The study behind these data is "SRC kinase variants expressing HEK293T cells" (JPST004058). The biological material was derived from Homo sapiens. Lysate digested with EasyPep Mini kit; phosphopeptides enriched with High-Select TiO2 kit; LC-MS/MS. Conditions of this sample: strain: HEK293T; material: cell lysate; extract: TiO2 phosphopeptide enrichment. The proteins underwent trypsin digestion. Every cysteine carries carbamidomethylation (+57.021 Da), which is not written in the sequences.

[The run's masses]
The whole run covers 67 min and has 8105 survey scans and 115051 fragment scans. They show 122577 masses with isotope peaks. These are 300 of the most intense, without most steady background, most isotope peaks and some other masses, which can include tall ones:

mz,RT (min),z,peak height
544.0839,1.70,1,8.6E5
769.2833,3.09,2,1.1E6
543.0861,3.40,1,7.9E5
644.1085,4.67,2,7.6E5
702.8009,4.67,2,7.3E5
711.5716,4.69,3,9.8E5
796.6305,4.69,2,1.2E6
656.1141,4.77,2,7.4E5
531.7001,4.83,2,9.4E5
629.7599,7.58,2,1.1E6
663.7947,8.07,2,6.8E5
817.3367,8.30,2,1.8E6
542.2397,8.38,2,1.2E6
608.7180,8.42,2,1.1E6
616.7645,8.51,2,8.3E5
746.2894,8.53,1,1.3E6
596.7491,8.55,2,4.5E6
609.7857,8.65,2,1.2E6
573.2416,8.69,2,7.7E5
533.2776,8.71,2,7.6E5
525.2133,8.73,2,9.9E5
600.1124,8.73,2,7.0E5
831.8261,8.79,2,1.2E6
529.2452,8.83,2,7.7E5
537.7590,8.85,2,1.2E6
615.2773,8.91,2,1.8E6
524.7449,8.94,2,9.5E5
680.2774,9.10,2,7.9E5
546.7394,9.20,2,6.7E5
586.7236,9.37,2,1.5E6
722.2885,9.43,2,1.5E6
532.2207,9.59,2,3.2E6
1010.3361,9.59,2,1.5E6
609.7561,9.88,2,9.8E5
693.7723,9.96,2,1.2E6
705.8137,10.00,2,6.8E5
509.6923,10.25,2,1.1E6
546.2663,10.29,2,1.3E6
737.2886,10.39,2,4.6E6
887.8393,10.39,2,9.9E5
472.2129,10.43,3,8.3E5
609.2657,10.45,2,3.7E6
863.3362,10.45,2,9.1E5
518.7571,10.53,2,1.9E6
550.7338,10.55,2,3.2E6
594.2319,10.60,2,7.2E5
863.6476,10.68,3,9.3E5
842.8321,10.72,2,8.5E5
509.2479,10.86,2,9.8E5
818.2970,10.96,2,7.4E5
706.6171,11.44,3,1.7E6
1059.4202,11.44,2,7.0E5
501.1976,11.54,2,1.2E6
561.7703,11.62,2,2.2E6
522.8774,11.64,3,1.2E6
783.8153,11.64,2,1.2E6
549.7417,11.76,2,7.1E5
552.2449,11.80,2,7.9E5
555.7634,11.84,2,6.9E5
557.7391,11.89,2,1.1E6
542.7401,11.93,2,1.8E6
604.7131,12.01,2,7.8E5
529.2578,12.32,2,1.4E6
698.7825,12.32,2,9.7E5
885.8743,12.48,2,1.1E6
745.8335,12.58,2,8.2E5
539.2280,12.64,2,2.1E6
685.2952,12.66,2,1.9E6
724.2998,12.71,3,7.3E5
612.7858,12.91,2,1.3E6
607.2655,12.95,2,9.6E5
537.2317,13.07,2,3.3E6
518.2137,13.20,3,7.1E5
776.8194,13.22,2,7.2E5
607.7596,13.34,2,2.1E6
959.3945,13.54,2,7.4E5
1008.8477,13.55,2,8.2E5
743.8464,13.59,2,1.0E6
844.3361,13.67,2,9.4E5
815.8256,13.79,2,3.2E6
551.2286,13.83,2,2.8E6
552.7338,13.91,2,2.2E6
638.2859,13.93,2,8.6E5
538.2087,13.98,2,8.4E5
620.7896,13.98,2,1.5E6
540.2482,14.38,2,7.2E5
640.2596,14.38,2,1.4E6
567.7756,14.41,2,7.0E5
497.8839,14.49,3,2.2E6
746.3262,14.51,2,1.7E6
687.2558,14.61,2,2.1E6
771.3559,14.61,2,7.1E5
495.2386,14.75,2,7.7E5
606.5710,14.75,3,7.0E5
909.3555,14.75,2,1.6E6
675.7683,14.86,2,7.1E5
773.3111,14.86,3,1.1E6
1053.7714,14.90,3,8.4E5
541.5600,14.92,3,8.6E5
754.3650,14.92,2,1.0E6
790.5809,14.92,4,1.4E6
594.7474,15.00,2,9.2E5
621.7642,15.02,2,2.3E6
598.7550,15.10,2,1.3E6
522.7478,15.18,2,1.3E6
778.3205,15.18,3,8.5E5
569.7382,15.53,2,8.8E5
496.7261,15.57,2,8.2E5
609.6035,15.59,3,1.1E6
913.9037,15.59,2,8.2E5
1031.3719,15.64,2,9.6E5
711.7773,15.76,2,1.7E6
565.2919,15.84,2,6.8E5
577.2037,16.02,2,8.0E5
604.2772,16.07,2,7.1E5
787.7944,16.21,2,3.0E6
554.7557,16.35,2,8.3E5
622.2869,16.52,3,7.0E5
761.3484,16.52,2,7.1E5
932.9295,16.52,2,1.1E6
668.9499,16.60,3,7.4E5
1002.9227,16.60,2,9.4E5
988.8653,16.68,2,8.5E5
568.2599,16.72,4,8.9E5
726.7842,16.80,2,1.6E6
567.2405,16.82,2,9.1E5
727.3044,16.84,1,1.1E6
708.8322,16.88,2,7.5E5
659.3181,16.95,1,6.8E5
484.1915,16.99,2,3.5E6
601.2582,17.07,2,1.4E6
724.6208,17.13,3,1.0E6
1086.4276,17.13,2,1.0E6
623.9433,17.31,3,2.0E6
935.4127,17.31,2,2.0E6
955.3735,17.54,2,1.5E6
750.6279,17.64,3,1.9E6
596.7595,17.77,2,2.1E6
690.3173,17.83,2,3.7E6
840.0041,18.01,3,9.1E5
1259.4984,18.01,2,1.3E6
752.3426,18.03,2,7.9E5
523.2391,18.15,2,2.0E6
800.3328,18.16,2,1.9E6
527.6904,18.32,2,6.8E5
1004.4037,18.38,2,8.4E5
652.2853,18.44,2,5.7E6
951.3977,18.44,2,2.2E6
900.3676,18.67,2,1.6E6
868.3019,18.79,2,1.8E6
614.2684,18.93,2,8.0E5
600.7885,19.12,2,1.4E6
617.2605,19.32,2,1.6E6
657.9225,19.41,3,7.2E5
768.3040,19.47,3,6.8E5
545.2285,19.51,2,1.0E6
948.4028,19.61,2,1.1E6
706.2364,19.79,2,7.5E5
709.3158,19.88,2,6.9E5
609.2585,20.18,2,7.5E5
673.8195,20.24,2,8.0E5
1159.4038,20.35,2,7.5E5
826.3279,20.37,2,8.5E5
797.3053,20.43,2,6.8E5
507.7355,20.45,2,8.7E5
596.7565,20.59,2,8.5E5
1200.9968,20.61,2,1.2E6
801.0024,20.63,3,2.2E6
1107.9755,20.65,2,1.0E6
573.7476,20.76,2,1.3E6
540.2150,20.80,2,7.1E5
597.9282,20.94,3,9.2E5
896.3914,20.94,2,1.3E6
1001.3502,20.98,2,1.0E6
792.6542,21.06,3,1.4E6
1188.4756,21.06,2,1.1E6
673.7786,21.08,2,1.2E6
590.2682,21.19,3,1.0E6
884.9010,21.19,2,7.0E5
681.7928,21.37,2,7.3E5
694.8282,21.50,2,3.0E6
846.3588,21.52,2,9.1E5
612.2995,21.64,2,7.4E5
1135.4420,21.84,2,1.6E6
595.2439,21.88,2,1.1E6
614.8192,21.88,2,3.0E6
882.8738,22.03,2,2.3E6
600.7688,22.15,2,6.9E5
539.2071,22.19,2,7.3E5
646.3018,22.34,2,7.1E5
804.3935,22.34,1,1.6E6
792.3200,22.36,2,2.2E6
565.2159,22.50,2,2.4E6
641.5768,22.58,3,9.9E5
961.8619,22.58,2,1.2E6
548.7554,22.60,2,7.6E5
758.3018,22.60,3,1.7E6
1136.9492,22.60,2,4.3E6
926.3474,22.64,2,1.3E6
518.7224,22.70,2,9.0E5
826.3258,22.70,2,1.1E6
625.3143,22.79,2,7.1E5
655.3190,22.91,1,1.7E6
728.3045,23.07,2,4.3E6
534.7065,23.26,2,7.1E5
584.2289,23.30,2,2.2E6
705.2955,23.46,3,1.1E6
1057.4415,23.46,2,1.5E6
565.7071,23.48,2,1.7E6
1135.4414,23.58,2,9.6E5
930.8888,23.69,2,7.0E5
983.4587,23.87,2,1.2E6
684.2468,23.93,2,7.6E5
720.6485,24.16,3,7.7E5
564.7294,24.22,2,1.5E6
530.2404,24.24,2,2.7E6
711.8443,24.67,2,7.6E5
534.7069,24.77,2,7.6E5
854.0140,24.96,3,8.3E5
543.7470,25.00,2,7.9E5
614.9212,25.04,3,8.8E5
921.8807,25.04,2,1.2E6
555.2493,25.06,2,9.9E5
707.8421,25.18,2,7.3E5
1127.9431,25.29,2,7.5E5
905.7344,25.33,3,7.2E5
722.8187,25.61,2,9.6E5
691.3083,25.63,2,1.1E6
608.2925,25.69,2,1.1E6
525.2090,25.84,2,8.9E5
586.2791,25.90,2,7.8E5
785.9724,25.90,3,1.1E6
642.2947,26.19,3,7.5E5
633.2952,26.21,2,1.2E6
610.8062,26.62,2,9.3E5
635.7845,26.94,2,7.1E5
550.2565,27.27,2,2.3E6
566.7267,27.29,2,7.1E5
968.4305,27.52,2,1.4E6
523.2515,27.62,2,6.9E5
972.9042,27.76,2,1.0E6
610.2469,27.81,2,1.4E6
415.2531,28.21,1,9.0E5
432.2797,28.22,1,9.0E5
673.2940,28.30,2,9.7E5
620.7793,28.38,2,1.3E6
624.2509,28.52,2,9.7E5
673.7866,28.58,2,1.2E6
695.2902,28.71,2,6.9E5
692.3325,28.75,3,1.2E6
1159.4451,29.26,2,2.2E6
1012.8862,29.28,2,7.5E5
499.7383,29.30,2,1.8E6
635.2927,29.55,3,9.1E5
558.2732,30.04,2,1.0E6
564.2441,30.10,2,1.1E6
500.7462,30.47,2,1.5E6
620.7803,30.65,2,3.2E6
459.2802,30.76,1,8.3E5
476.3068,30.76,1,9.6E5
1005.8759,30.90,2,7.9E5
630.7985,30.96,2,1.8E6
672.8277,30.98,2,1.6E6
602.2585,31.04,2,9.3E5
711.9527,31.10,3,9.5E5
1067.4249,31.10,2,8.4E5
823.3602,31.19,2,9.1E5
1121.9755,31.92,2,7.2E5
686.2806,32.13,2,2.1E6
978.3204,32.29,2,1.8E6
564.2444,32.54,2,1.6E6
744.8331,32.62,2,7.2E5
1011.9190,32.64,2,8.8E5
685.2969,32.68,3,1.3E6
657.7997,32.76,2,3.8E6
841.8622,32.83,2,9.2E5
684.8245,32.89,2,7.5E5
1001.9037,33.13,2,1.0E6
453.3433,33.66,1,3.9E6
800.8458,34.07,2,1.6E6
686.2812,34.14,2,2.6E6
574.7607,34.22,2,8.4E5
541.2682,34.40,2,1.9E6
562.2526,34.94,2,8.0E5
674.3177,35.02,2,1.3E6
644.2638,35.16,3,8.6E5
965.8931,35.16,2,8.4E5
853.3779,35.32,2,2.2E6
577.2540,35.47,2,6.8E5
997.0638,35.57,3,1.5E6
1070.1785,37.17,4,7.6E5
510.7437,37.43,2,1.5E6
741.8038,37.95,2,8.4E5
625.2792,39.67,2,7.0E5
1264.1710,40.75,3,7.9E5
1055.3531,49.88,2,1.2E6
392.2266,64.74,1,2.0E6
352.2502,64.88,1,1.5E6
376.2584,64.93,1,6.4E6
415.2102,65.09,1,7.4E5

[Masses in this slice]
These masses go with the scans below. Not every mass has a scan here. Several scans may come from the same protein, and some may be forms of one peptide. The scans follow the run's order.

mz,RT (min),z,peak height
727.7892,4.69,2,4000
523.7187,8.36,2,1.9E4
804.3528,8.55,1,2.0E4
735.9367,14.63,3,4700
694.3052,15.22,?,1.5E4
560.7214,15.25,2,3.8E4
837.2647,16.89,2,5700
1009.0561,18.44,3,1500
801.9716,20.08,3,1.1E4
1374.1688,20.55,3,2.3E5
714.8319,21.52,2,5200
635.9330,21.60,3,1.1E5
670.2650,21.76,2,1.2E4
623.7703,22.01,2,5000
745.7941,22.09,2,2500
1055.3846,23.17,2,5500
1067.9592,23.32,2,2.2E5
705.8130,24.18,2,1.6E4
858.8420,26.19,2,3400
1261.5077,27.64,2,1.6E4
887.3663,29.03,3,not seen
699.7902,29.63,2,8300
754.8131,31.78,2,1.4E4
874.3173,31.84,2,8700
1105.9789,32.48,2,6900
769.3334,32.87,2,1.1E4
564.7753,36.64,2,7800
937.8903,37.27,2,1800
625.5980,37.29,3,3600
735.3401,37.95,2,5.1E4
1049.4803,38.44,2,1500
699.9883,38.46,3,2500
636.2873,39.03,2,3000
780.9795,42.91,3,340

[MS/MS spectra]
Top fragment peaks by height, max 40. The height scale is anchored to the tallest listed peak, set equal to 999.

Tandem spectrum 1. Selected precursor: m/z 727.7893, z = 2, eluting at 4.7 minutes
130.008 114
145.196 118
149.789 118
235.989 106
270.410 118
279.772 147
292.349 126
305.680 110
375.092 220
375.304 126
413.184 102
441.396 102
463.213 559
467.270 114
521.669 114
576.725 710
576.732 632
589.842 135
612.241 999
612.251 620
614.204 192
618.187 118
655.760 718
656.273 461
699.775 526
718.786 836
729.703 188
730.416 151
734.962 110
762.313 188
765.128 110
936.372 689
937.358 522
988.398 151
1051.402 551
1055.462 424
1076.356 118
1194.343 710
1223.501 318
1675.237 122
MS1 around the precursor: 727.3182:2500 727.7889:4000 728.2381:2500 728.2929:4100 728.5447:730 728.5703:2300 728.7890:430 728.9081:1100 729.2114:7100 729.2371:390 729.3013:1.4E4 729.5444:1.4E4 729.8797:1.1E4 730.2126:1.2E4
Interpreted peaks: 762.313 (y_5) | 936.372 (y_7) | 1051.402 (y_8) | 576.725 (y_9^2) | 1223.501 (y_10) | 612.241 (y_10^2) | 655.760 (y_11^2) | 718.786 (prec-18^2)
Putative peptide: GSSATDSSKY(+79.97)EDK - 99%
From: PWWP domain-containing protein 2A (PWWP2A, Q96N64)

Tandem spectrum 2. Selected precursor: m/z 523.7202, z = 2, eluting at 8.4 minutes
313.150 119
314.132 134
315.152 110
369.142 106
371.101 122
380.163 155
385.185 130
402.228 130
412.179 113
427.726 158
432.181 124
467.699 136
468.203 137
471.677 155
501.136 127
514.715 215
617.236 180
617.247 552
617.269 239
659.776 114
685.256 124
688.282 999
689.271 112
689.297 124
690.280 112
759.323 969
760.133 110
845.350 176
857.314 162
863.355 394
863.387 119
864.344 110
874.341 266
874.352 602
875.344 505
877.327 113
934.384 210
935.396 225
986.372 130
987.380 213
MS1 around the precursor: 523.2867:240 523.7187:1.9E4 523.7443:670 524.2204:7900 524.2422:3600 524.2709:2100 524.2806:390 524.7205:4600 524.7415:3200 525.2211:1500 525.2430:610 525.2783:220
Interpreted peaks: 617.247 (y_4) | 688.282 (y_5) | 759.323 (y_6) | 380.163 (y_6^2) | 874.341 (y_7) | 857.314 (y_7-17) | 412.179 (b_5-18) | 514.715 (prec-18^2) | 501.136 (int(DAAY(+79.97)))
Putative peptide: ATDAAY(+79.97)QAR - 99%
From: Bromodomain-containing protein 8 (BRD8, Q9H0E9)

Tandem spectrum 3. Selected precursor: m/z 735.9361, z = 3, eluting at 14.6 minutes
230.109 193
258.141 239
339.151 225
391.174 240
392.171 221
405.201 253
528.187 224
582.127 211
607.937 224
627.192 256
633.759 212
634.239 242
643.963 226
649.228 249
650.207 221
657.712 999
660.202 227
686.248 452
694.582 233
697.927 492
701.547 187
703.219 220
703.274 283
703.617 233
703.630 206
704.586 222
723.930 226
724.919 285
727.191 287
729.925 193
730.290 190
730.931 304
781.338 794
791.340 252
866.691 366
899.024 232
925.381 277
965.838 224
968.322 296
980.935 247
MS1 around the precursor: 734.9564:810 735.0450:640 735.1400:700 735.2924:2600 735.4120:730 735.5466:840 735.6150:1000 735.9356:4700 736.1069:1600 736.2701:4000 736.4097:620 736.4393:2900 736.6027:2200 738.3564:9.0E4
Interpreted peaks: 781.338 (y_6) | 391.174 (y_6^2) | 703.274 (prec-98^3) | 729.925 (prec-18^3)
Putative peptide: DGSSNHVY(+79.97)NY(+79.97)QPCDHPR - 15%; DGSS(+79.97)NHVYNY(+79.97)QPCDHPR - 10%; DGSS(+79.97)NHVY(+79.97)NYQPCDHPR - 10%; DGS(+79.97)SNHVYNY(+79.97)QPCDHPR - 10%; something unlisted - 55%
The fragments leave the site open.
From: Histone-lysine N-methyltransferase EZH2 (EZH2, Q15910), if the peptide is right

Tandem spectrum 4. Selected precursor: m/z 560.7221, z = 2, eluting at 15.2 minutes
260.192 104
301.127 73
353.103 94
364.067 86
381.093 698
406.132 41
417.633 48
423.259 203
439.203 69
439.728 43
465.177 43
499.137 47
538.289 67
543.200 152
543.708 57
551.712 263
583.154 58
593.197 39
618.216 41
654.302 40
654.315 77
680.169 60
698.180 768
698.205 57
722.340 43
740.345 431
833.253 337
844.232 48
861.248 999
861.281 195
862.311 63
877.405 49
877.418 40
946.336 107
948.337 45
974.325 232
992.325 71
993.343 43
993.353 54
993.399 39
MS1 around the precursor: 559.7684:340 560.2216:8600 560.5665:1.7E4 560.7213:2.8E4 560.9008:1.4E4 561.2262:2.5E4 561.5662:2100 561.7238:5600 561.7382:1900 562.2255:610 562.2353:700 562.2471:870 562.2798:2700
Interpreted peaks: 260.192 (y_2) | 423.259 (y_3) | 538.289 (y_4) | 740.345 (y_6) | 877.405 (y_7) | 439.203 (y_7^2) | 381.093 (b_2) | 583.154 (b_4) | 698.180 (b_5) | 861.248 (b_6) | 974.325 (b_7) | 722.340 (y_6-18) | 680.169 (b_5-18) | 353.103 (a_2) | 833.253 (a_6) | 946.336 (a_7) | 551.712 (prec-18^2)
Putative peptide: Y(+79.97)HSDDYIK - 99%
From: Histone deacetylase 1 (HDAC1, Q13547)

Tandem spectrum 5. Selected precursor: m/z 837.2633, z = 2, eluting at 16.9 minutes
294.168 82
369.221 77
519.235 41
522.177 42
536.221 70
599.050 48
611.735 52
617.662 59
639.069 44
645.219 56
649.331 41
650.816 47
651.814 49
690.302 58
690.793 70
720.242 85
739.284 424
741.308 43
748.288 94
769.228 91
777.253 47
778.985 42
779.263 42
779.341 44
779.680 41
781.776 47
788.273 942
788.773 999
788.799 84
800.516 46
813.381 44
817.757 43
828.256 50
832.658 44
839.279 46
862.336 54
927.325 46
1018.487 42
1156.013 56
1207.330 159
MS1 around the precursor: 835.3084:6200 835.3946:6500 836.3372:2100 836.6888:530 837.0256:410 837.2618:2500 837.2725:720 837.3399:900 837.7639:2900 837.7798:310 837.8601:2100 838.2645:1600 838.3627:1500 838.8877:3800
Interpreted peaks: 369.221 (y_3) | 536.221 (y_4) | 294.168 (b_2) | 645.219 (b_5-98) | 1207.330 (b_9-98) | 788.273 (prec-98^2) | 828.256 (prec-18^2) | 788.773 (prec-98^2 isotope)
Putative peptide: HRS(+79.97)S(+79.97)DS(+79.97)DLS(+79.97)PPR - 70%; something unlisted - 30%
From: BUD13 homolog (BUD13, Q9BRD0), if the peptide is right

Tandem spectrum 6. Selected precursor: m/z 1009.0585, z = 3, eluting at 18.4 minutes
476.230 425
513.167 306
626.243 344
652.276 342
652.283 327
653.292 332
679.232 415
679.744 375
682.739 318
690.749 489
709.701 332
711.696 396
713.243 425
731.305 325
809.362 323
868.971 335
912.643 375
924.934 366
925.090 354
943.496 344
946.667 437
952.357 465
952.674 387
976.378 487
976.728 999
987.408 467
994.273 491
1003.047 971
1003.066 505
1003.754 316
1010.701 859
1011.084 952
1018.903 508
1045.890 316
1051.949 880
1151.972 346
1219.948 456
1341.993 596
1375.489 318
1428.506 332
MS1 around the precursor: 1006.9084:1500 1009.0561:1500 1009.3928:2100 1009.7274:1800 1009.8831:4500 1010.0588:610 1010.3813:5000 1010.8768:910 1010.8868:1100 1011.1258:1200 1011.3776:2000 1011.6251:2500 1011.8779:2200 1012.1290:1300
Interpreted peaks: 476.230 (y_4) | 1219.948 (y_20^2) | 1341.993 (y_22^2) | 1375.489 (b_24^2) | 626.243 (b_7-18) | 976.378 (prec-98^3) | 1003.047 (prec-18^3)
Putative peptide: LGGDEDGY(+79.97)EEEEDENSRQSDNTEAEK - 35%; LGGDEDGYEEEEDENSRQS(+79.97)DNTEAEK - 15%; LGGDEDGYEEEEDENS(+79.97)RQSDNTEAEK - 5%; something unlisted - 45%
The fragments leave the site open.
From: a variant or close relative of SAP30-binding protein (SAP30BP, Q9UHR5), if the peptide is right

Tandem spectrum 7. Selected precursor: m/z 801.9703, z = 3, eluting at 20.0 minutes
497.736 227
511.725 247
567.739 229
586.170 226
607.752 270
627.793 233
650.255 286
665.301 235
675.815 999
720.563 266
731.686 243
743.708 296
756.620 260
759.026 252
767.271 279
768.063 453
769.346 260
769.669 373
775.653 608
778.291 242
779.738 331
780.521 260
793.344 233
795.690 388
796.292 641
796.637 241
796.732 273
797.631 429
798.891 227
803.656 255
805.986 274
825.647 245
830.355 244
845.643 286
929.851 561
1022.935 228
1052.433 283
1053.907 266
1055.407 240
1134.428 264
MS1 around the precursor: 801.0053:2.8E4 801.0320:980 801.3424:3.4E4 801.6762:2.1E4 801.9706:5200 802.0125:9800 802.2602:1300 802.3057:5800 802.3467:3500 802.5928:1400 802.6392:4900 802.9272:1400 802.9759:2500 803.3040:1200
Interpreted peaks: 929.851 (y_14^2) | 1053.907 (y_16^2) | 650.255 (y_10-17^2) | 796.292 (prec-17^3)
Putative peptide: HCFTSPDY(+79.97)QQQCHEMAER - 60%; something unlisted - 40%
From: Splicing regulator SDE2 (SDE2, Q6IQ49), if the peptide is right

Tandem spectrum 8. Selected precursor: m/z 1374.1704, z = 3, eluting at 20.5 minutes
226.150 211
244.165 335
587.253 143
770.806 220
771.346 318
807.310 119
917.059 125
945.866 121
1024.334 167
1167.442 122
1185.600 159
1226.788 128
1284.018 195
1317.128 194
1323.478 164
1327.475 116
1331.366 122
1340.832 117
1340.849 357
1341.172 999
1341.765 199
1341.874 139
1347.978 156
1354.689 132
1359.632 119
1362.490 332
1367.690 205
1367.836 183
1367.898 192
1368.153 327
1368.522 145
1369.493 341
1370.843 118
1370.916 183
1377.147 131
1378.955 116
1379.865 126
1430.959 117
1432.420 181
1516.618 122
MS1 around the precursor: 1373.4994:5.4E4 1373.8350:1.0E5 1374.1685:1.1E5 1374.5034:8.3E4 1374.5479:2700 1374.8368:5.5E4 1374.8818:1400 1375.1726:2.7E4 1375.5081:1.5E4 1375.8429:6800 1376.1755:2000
Interpreted peaks: 244.165 (y_2) | 771.346 (y_7) | 770.806 (y_13^2) | 807.310 (b_8) | 1323.478 (b_12) | 1430.959 (b_24^2) | 1340.832 (prec-98^3) | 1367.836 (prec-17^3) | 1341.172 (prec-98^3 isotope)
Putative peptide: LGGDEDGYEEEEDENSRQS(+79.97)EDDDS(+79.97)ETEKPEADDPK selected as M+2 - 15%; LGGDEDGYEEEEDENS(+79.97)RQSEDDDS(+79.97)ETEKPEADDPK selected as M+2 - 15%; LGGDEDGYEEEEDENSRQS(+79.97)EDDDSET(+79.97)EKPEADDPK selected as M+2 - 5%; LGGDEDGYEEEEDENS(+79.97)RQSEDDDSET(+79.97)EKPEADDPK selected as M+2 - 5%; something unlisted - 60%
The fragments leave the site open.
From: SAP30-binding protein (SAP30BP, Q9UHR5), if the peptide is right

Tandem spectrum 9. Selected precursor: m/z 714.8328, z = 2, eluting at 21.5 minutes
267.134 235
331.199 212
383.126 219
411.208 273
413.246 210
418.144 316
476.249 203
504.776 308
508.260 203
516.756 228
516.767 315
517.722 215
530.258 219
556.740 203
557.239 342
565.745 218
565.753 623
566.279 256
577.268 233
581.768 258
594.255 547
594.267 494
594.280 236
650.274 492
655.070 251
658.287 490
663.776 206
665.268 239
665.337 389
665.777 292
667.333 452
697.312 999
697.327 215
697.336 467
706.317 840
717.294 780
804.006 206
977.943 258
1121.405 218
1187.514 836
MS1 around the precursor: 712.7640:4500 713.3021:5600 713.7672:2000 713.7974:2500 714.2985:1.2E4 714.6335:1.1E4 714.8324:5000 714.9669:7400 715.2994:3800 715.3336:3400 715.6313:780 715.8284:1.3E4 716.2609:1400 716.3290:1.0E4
Interpreted peaks: 418.144 (y_2) | 717.294 (y_5) | 565.745 (y_9^2) | 1187.514 (y_10) | 594.255 (y_10^2) | 658.287 (y_11^2) | 556.740 (y_9-18^2) | 557.239 (y_9-17^2) | 706.317 (prec-17^2)
Putative peptide: LQGPQTSAEVY(+79.97)R - 85%; something unlisted - 15%
From: Glycerol-3-phosphate dehydrogenase 1-like protein (GPD1L, Q8N335)

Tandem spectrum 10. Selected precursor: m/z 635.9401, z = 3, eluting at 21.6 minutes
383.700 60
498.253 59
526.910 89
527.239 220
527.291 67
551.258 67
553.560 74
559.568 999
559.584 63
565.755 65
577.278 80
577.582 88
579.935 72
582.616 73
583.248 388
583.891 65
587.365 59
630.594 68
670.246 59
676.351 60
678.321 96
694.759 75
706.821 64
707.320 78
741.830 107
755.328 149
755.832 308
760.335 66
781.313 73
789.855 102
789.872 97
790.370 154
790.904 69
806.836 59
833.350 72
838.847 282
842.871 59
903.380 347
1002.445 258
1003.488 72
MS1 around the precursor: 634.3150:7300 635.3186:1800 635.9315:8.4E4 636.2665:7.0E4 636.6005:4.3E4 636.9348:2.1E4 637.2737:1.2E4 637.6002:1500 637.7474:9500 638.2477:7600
Interpreted peaks: 903.380 (y_7) | 1002.445 (y_8) | 565.755 (y_9^2) | 706.821 (y_12^2) | 838.847 (y_14^2) | 559.568 (y_14^3) | 583.248 (y_15^3) | 781.313 (y_13-18^2) | 789.855 (y_14-98^2) | 678.321 (b_8-98) | 707.320 (y_12^2 isotope)
Putative peptide: ASAPS(+79.97)PNAQVACDHCLK - 90%
From: E3 ubiquitin/ISG15 ligase TRIM25 (TRIM25, Q14258)

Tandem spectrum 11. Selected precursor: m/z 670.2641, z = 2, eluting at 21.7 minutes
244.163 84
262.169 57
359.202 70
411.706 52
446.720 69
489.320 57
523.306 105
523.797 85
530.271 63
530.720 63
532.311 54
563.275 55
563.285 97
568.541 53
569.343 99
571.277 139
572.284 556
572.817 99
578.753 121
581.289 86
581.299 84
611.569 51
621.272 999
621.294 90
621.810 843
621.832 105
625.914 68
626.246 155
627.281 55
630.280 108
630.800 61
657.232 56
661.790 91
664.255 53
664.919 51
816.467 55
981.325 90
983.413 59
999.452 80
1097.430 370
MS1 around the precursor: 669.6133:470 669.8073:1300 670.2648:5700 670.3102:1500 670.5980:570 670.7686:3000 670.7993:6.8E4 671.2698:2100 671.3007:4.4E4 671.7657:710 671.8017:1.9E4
Interpreted peaks: 359.202 (y_3) | 569.343 (y_5) | 446.720 (y_7^2) | 981.325 (b_7) | 621.272 (prec-98^2)
Putative peptide: S(+79.97)LS(+79.97)RS(+79.97)PLPSR - 30%; something unlisted - 70%
From: Cyclin-dependent kinase 12 (CDK12, Q9NYV4), if the peptide is right

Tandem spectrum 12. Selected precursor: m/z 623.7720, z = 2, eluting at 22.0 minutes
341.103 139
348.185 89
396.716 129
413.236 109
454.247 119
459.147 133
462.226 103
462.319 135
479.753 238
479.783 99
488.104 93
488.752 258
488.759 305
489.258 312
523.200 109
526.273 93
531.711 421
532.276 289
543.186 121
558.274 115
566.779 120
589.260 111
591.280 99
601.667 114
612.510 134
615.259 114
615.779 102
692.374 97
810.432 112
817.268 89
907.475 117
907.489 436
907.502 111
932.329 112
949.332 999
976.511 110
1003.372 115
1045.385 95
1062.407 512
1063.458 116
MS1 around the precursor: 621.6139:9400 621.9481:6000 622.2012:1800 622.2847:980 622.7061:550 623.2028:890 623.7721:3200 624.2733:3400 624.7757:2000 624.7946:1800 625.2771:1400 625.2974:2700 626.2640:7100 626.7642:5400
Interpreted peaks: 348.185 (y_3) | 462.226 (y_4) | 591.280 (y_5) | 949.332 (y_7) | 1062.407 (y_8) | 531.711 (y_8^2) | 413.236 (b_4) | 817.268 (y_6-17) | 1045.385 (y_8-17) | 523.200 (y_8-17^2) | 615.259 (prec-17^2) | 488.104 (int(DY(+79.97)E))
Putative peptide: ALIDY(+79.97)ENSNK - 99%
From: Sorting nexin-5 (SNX5, Q9Y5X3)

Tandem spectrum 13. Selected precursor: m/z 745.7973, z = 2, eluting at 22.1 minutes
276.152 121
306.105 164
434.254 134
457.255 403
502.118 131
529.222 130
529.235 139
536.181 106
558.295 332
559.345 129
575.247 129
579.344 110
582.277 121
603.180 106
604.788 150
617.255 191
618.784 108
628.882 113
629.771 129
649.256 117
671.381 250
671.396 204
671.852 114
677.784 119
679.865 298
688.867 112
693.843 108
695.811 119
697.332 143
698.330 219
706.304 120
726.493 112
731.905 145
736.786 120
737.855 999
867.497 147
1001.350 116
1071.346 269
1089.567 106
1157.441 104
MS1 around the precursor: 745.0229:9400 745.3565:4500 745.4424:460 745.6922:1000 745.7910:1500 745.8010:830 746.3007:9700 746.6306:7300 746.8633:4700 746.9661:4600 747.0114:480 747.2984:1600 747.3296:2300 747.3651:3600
Interpreted peaks: 1071.346 (b_7) | 536.181 (b_7^2) | 736.786 (prec-18^2)
Putative peptide: Y(+79.97)RVEY(+79.97)EALCK - 60%; something unlisted - 40%
From: Intraflagellar transport protein 20 homolog (IFT20, Q8IY31), if the peptide is right

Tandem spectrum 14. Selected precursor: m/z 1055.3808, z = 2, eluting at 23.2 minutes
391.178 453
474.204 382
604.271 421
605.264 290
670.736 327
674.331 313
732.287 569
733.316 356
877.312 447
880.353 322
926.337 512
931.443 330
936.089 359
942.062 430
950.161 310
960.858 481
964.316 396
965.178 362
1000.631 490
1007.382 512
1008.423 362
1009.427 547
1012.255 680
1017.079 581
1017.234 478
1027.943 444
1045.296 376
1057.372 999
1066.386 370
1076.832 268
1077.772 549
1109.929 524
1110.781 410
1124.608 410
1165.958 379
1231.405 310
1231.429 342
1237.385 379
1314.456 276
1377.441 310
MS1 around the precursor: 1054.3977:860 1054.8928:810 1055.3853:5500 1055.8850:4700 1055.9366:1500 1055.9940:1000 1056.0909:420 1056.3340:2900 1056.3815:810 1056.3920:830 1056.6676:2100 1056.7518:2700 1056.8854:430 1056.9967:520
Interpreted peaks: 604.271 (y_6) | 733.316 (y_7) | 1231.405 (y_11) | 474.204 (b_4) | 732.287 (b_6) | 1377.441 (b_11)
Putative peptide: IACEEEFSDS(+79.97)EEEGEGGR - 50%; IACEEEFS(+79.97)DSEEEGEGGR - 40%
The fragments leave the site open.
From: Histone deacetylase 1 (HDAC1, Q13547)

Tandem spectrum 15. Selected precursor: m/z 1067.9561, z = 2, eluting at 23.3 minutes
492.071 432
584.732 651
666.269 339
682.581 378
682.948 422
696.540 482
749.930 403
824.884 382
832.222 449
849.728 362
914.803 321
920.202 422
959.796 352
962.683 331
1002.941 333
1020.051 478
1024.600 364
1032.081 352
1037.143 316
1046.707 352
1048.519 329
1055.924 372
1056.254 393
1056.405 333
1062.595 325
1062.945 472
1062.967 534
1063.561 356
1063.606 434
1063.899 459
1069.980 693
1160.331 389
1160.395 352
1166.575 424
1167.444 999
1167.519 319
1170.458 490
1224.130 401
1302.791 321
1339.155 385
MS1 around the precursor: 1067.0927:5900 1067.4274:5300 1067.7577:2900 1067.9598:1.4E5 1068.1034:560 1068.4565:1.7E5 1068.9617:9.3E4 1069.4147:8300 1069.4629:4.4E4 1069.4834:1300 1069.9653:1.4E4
Interpreted peaks: none
Putative peptide: none found

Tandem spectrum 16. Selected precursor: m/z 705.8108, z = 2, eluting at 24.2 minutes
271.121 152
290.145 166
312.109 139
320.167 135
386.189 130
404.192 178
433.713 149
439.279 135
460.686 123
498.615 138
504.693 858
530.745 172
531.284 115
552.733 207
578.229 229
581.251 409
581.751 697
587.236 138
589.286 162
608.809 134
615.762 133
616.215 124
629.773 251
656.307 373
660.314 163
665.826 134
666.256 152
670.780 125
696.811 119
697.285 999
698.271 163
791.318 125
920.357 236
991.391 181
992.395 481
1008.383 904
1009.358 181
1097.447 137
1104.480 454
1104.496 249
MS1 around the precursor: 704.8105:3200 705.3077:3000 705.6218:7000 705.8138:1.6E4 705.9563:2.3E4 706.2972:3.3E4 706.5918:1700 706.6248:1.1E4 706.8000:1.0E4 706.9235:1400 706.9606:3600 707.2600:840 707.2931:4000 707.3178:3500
Interpreted peaks: 992.395 (y_7) | 320.167 (b_2) | 791.318 (b_5) | 920.357 (b_6) | 460.686 (b_6^2) | 991.391 (b_7) | 1104.480 (b_8) | 552.733 (b_8^2) | 615.762 (y_9-17^2) | 696.811 (prec-18^2) | 697.285 (prec-17^2)
Putative peptide: YRVEY(+79.97)EALCK - 99%
From: Intraflagellar transport protein 20 homolog (IFT20, Q8IY31)

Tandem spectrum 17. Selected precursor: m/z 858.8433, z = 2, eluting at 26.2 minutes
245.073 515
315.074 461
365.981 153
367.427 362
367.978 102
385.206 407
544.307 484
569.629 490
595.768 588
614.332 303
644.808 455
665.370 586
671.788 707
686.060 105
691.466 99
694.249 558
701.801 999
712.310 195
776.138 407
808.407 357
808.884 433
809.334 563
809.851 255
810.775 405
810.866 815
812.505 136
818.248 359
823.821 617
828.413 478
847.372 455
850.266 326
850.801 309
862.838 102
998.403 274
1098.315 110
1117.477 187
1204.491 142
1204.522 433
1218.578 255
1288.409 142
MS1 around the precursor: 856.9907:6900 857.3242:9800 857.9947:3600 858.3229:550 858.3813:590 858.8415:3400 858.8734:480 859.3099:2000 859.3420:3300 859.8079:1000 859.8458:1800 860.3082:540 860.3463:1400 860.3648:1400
Interpreted peaks: 544.307 (y_5) | 1117.477 (y_9) | 1204.491 (y_10) | 701.801 (y_12^2) | 315.074 (b_2) | 809.851 (prec-98^2)
Putative peptide: AY(+79.97)PTSVCFS(+79.97)PDGKK - 90%
From: Peptidylprolyl isomerase domain and WD repeat-containing protein 1 (PPWD1, Q96BP3)

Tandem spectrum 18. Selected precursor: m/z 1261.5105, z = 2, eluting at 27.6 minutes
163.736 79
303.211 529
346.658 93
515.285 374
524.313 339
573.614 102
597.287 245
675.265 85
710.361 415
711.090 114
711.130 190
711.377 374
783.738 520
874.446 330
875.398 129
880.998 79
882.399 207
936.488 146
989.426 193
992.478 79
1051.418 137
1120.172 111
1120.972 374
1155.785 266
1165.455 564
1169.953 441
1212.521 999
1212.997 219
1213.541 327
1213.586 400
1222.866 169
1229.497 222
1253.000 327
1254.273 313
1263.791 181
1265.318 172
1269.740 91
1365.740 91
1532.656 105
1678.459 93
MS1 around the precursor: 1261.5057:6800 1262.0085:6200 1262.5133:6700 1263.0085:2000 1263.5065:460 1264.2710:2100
Interpreted peaks: 303.211 (y_2) | 515.285 (y_4) | 989.426 (y_8) | 597.287 (b_6) | 710.361 (b_7) | 1165.455 (b_21-18^2) | 1212.521 (prec-98^2) | 1253.000 (prec-17^2)
Putative peptide: AIPEDAIPEES(+79.97)GDEDEDDPDKR - 50%; something unlisted - 50%
From: Histone deacetylase 1 (HDAC1, Q13547), if the peptide is right

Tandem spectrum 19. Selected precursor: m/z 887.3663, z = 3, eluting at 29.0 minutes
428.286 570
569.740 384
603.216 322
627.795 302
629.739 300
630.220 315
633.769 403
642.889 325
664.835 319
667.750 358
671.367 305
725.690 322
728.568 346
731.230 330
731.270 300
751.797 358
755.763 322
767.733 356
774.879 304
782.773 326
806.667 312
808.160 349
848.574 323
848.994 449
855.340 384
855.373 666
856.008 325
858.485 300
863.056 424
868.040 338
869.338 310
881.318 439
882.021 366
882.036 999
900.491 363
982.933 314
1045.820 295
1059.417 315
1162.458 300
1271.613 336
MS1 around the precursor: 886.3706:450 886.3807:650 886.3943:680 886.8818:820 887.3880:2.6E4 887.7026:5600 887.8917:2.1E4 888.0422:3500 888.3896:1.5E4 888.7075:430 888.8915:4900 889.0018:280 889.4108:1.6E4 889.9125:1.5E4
Interpreted peaks: 428.286 (y_4) | 671.367 (y_6) | 1271.613 (y_11) | 629.739 (b_11^2) | 881.318 (b_15^2) | 627.795 (y_11-17^2)
Putative peptide: EKSS(+79.97)DDTTDAQMDEQDLNEPLAK - 25%; EKS(+79.97)SDDTTDAQMDEQDLNEPLAK - 20%; EKSSDDT(+79.97)TDAQMDEQDLNEPLAK - 5%; EKSSDDTT(+79.97)DAQMDEQDLNEPLAK - 5%; something unlisted - 45%
The fragments leave the site open.
From: Sarcolemmal membrane-associated protein (SLMAP, Q14BN4), if the peptide is right

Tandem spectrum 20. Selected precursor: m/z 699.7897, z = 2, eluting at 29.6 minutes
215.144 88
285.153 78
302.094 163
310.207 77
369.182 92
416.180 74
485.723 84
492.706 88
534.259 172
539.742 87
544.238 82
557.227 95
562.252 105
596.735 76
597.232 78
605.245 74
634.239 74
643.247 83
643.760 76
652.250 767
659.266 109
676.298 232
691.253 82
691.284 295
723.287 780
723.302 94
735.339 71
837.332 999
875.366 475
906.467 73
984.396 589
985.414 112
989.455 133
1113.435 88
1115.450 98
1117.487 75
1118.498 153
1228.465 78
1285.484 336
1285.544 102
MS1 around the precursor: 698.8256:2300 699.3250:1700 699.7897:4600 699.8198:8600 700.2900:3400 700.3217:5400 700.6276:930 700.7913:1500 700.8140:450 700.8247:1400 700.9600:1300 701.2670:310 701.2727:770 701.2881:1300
Interpreted peaks: 652.250 (y_4) | 723.287 (y_5) | 837.332 (y_6) | 984.396 (y_7) | 492.706 (y_7^2) | 1113.435 (y_8) | 557.227 (y_8^2) | 1228.465 (y_9) | 1285.484 (y_10) | 643.247 (y_10^2) | 562.252 (b_5) | 676.298 (b_6) | 634.239 (y_10-18^2) | 544.238 (b_5-18) | 659.266 (b_6-17) | 534.259 (a_5) | 691.284 (prec-17^2)
Putative peptide: IGDEFNAY(+79.97)YAR - 75%; IGDEFNAYY(+79.97)AR - 25%
The fragments leave the site open.
From: Bcl-2-like protein 11 (BCL2L11, O43521)

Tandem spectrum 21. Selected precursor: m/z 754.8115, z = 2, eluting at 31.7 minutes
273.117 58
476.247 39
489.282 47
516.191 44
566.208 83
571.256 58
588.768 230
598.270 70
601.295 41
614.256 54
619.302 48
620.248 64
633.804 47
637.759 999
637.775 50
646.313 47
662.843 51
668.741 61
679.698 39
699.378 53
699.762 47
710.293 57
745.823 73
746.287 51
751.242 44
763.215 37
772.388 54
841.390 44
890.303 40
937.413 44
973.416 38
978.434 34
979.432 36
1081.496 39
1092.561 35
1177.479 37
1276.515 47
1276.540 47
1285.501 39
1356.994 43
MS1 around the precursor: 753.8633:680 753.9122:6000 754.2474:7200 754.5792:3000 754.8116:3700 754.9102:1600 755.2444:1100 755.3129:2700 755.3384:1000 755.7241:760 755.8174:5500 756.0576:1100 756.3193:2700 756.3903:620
Interpreted peaks: 890.303 (y_7) | 1177.479 (y_10) | 637.759 (y_11^2) | 619.302 (b_6) | 978.434 (y_9-98) | 588.768 (y_11-98^2) | 710.293 (y_12-18^2) | 601.295 (b_6-18) | 746.287 (prec-17^2) | 979.432 (y_9-98 isotope)
Putative peptide: AYPTSVCFS(+79.97)PDGK - 90%
From: Peptidylprolyl isomerase domain and WD repeat-containing protein 1 (PPWD1, Q96BP3)

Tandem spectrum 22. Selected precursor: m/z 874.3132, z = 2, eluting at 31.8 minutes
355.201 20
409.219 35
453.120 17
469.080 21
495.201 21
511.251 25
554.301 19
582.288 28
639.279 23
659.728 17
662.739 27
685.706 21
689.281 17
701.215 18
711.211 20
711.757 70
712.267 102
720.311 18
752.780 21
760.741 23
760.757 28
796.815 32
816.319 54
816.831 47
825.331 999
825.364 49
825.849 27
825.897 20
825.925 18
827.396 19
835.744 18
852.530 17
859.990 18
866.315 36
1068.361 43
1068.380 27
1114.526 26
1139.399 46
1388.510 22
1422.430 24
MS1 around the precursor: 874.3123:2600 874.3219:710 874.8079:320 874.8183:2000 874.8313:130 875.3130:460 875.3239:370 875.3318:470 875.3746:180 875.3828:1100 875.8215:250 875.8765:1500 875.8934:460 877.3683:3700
Interpreted peaks: 409.219 (y_3) | 639.279 (y_5) | 825.331 (y_7) | 1068.361 (y_8) | 1139.399 (y_9) | 711.211 (y_11^2) | 760.757 (y_12^2) | 711.757 (y_12-98^2) | 796.815 (y_14-98^2) | 511.251 (b_6-98) | 582.288 (b_7-98) | 1388.510 (b_13-98)
Putative peptide: GGLVS(+79.97)DAY(+79.97)GEDDFSR - 99%
From: SAP30-binding protein (SAP30BP, Q9UHR5)

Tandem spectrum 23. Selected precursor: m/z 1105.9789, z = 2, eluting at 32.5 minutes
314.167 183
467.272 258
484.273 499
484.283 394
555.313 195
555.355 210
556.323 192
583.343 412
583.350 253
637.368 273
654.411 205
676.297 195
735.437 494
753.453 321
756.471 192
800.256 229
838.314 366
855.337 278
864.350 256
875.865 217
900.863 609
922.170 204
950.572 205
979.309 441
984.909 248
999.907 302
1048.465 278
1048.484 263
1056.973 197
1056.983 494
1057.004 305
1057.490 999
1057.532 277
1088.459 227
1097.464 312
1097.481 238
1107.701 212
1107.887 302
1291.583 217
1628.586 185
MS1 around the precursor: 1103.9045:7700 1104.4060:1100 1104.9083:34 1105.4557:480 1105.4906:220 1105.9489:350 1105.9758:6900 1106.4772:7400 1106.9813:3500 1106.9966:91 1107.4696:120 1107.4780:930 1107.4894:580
Interpreted peaks: 676.297 (y_5) | 1628.586 (y_13) | 864.350 (y_14^2) | 984.909 (y_17^2) | 314.167 (b_3) | 484.273 (b_5) | 583.343 (b_6) | 753.453 (b_8) | 1291.583 (b_12) | 855.337 (y_14-18^2) | 735.437 (b_8-18) | 1056.983 (prec-98^2) | 1097.464 (prec-17^2) | 1057.490 (prec-98^2 isotope)
Putative peptide: ELAVAVAVS(+79.97)QENDEENEER - 90%
From: Peptidylprolyl isomerase domain and WD repeat-containing protein 1 (PPWD1, Q96BP3)

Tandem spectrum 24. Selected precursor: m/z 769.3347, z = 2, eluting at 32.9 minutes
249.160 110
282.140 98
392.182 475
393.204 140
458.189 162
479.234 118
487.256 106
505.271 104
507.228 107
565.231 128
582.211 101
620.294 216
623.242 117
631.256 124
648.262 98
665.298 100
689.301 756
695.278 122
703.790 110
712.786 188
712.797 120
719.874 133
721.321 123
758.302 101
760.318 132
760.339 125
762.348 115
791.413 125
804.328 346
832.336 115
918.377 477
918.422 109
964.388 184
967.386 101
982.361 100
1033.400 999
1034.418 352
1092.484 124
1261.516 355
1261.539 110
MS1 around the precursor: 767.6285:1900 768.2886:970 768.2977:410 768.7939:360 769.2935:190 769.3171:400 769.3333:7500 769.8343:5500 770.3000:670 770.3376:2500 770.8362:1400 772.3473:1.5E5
Interpreted peaks: 689.301 (y_5) | 804.328 (y_6) | 918.377 (y_7) | 1033.400 (y_8) | 1261.516 (y_10) | 631.256 (y_10^2) | 712.786 (y_11^2) | 392.182 (b_3) | 505.271 (b_4) | 620.294 (b_5) | 565.231 (y_9-17^2) | 703.790 (y_11-18^2) | 487.256 (b_4-18) | 832.336 (b_7-17) | 249.160 (a_2) | 760.318 (prec-18^2) | 458.189 (int(DLDN))
Putative peptide: LYDLDNDGY(+79.97)ITR - 99%
From: Neuronal calcium sensor 1 (NCS1, P62166)

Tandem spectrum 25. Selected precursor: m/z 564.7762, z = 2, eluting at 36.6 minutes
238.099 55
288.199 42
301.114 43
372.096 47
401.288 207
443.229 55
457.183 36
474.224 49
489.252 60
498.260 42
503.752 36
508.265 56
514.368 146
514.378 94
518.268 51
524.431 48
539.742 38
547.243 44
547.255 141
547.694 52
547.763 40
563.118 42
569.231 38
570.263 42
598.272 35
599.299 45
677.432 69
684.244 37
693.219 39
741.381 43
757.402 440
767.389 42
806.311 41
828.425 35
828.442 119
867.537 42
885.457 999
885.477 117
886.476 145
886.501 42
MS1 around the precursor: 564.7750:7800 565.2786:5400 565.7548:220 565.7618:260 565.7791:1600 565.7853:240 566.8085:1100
Interpreted peaks: 288.199 (y_2) | 401.288 (y_3) | 514.368 (y_4) | 757.402 (y_5) | 828.442 (y_6) | 885.457 (y_7) | 443.229 (y_7^2) | 301.114 (b_3) | 372.096 (int(GAY(+79.97)))
Putative peptide: DQGAY(+79.97)LILR - 99%
From: Protein HGH1 homolog (HGH1, Q9BTY7)

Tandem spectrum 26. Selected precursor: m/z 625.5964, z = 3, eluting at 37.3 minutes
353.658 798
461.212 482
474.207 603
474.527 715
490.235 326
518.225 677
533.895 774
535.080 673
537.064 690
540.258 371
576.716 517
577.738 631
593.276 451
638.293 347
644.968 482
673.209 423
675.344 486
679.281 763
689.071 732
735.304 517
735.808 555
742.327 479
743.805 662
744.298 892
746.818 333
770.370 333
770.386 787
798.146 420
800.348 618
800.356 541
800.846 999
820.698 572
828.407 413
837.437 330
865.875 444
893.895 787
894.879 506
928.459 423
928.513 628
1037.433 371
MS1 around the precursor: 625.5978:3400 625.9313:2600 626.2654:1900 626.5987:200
Interpreted peaks: 770.386 (y_6) | 928.459 (y_8) | 679.281 (y_10^2) | 743.805 (y_11^2) | 800.348 (y_12^2) | 865.875 (y_13^2) | 518.225 (b_5) | 735.304 (y_11-17^2) | 490.235 (a_5) | 461.212 (int(PPHE)) | 735.808 (y_11-17^2 isotope) | 800.846 (y_12^2 isotope)
Putative peptide: SGMIEY(+79.97)WTGPPHEYK - 90%
From: Peptidylprolyl isomerase domain and WD repeat-containing protein 1 (PPWD1, Q96BP3)

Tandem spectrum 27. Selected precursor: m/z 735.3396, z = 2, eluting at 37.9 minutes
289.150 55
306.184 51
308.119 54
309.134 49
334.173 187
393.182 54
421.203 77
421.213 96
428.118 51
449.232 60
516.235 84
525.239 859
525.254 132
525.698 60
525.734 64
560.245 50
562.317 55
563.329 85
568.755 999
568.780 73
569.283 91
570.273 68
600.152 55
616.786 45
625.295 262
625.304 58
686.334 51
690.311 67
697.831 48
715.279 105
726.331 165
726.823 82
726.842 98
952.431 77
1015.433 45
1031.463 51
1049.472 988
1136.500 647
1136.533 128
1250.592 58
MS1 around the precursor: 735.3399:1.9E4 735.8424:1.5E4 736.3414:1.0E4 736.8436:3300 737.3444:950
Interpreted peaks: 449.232 (y_4) | 562.317 (y_5) | 952.431 (y_7) | 1049.472 (y_8) | 525.239 (y_8^2) | 1136.500 (y_9) | 568.755 (y_9^2) | 625.295 (y_10^2) | 334.173 (b_3) | 421.203 (b_4) | 1031.463 (y_8-18) | 516.235 (y_8-18^2) | 560.245 (y_9-17^2) | 616.786 (y_10-17^2) | 697.831 (y_11-18^2) | 306.184 (a_3) | 726.331 (prec-18^2) | 726.823 (prec-17^2) | 428.118 (int(SPY(+79.97))) | 715.279 (int(PY(+79.97)FIN))
Putative peptide: GYISPY(+79.97)FINTSK - 99%
From: 60 kDa heat shock protein, mitochondrial (HSPD1, P10809)

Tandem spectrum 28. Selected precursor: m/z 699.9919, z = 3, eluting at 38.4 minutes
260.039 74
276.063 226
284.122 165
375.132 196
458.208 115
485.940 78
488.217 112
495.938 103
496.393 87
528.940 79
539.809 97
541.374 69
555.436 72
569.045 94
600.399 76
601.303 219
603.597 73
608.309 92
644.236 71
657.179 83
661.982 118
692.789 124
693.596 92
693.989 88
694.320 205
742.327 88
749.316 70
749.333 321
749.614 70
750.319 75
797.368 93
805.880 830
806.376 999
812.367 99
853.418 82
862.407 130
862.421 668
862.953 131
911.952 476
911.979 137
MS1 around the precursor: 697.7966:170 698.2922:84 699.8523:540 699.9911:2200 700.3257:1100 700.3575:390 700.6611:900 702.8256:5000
Interpreted peaks: 692.789 (y_11^2) | 749.333 (y_12^2) | 805.880 (y_13^2) | 862.421 (y_14^2) | 911.952 (y_15^2) | 276.063 (b_2) | 375.132 (b_3) | 488.217 (b_4) | 601.303 (b_5) | 797.368 (y_13-17^2) | 853.418 (y_14-18^2) | 693.989 (prec-18^3) | 694.320 (prec-17^3) | 806.376 (y_13^2 isotope)
Putative peptide: DCVLIINHDTGEY(+79.97)VLEK - 85%; something unlisted - 15%
From: ELL-associated factor 1 (EAF1, Q96JC9)

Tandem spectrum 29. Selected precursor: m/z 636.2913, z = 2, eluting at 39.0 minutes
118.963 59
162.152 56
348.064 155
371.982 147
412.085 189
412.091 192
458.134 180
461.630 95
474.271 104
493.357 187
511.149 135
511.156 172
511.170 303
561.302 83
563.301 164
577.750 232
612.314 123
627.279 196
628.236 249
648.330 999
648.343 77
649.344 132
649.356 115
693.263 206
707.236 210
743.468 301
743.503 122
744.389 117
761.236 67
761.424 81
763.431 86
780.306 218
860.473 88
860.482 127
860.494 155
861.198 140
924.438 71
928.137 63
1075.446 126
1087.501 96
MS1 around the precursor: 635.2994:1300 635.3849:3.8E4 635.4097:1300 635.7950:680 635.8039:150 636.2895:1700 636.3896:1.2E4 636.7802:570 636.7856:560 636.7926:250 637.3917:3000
Interpreted peaks: 474.271 (y_4) | 561.302 (y_5) | 648.330 (y_6) | 761.424 (y_7) | 860.482 (y_8) | 412.091 (b_3) | 511.156 (b_4) | 744.389 (y_7-17) | 693.263 (b_6-18) | 780.306 (b_7-18) | 627.279 (prec-18^2)
Putative peptide: (-17.03)-QGY(+79.97)VLSSIEGR - 99%
From: Mitotic checkpoint protein BUB3 (BUB3, O43684)

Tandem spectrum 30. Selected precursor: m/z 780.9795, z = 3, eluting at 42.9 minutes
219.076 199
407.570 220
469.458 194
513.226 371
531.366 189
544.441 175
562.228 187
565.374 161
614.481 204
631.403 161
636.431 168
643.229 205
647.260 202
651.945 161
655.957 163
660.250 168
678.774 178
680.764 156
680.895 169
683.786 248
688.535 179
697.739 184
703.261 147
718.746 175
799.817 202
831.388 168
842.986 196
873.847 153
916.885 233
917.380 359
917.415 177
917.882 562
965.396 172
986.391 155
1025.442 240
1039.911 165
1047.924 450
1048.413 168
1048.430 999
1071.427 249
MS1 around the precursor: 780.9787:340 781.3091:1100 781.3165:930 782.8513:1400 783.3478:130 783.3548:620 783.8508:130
Interpreted peaks: 799.817 (y_13^2) | 916.885 (y_15^2) | 1047.924 (y_17^2) | 986.391 (b_8) | 965.396 (y_16-18^2) | 219.076 (a_2) | 917.380 (y_15^2 isotope) | 917.882 (y_15^2 2nd isotope) | 1048.430 (y_17^2 isotope)
Putative peptide: DMFDPHGWSEDSY(+79.97)YEALAK - 35%; DMFDPHGWSEDSYY(+79.97)EALAK - 20%; something unlisted - 45%
The fragments leave the site open.
From: SAP30-binding protein (SAP30BP, Q9UHR5), if the peptide is right

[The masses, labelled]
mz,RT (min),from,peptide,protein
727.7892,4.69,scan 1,GSSATDSSKY(+79.97)EDK,PWWP2A
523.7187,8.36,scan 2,ATDAAY(+79.97)QAR,BRD8
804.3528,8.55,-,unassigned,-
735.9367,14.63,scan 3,DGSSNHVY(+79.97)NY(+79.97)QPCDHPR (only a guess),"EZH2, if the peptide is right"
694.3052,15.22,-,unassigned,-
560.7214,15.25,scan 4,Y(+79.97)HSDDYIK,HDAC1
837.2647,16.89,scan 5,HRS(+79.97)S(+79.97)DS(+79.97)DLS(+79.97)PPR (uncertain),"BUD13, if the peptide is right"
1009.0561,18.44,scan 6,LGGDEDGY(+79.97)EEEEDENSRQSDNTEAEK (only a guess),"a variant or close relative of SAP30BP, if the peptide is right"
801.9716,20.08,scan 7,HCFTSPDY(+79.97)QQQCHEMAER (uncertain),"SDE2, if the peptide is right"
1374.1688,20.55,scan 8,LGGDEDGYEEEEDENSRQS(+79.97)EDDDS(+79.97)ETEKPEADDPK selected as M+2 (only a guess),"SAP30BP, if the peptide is right"
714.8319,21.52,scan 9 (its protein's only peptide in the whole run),LQGPQTSAEVY(+79.97)R,GPD1L (rests on one peptide)
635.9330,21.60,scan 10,ASAPS(+79.97)PNAQVACDHCLK,TRIM25
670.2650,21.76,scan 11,S(+79.97)LS(+79.97)RS(+79.97)PLPSR (only a guess),"CDK12, if the peptide is right"
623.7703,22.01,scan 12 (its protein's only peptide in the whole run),ALIDY(+79.97)ENSNK,SNX5 (rests on one peptide)
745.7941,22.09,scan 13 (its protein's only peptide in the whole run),Y(+79.97)RVEY(+79.97)EALCK (uncertain),"IFT20, if the peptide is right (rests on one peptide)"
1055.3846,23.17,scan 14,IACEEEFSDS(+79.97)EEEGEGGR (site uncertain),HDAC1
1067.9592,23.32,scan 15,unassigned,-
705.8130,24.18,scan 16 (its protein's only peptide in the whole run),YRVEY(+79.97)EALCK,IFT20 (rests on one peptide)
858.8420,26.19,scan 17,AY(+79.97)PTSVCFS(+79.97)PDGKK,PPWD1
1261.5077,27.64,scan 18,AIPEDAIPEES(+79.97)GDEDEDDPDKR (uncertain),"HDAC1, if the peptide is right"
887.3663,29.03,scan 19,EKSS(+79.97)DDTTDAQMDEQDLNEPLAK (only a guess),"SLMAP, if the peptide is right"
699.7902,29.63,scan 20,IGDEFNAY(+79.97)YAR (site uncertain),BCL2L11
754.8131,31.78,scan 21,AYPTSVCFS(+79.97)PDGK,PPWD1
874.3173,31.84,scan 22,GGLVS(+79.97)DAY(+79.97)GEDDFSR,SAP30BP
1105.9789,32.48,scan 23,ELAVAVAVS(+79.97)QENDEENEER,PPWD1
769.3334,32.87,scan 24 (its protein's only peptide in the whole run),LYDLDNDGY(+79.97)ITR,NCS1 (rests on one peptide)
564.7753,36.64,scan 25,DQGAY(+79.97)LILR,HGH1
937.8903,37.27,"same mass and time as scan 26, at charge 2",SGMIEY(+79.97)WTGPPHEYK,PPWD1
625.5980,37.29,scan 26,SGMIEY(+79.97)WTGPPHEYK,PPWD1
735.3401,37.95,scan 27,GYISPY(+79.97)FINTSK,HSPD1
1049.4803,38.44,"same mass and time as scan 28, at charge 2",DCVLIINHDTGEY(+79.97)VLEK,EAF1
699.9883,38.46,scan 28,DCVLIINHDTGEY(+79.97)VLEK,EAF1
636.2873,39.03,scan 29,(-17.03)-QGY(+79.97)VLSSIEGR,BUB3
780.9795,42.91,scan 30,DMFDPHGWSEDSY(+79.97)YEALAK (only a guess),"SAP30BP, if the peptide is right"

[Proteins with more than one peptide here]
- Scans 4 and 14: 2 peptides of Histone deacetylase 1 (HDAC1, Q13547). These scans cover residues 67-74 and 414-431 of its 482 residues. Scan 18 may belong here too.
- Scans 17, 21, 23 and 26: 4 peptides of Peptidylprolyl isomerase domain and WD repeat-containing protein 1 (PPWD1, Q96BP3). These scans cover residues 31-49, 244-258 and 281-294 of its 646 residues.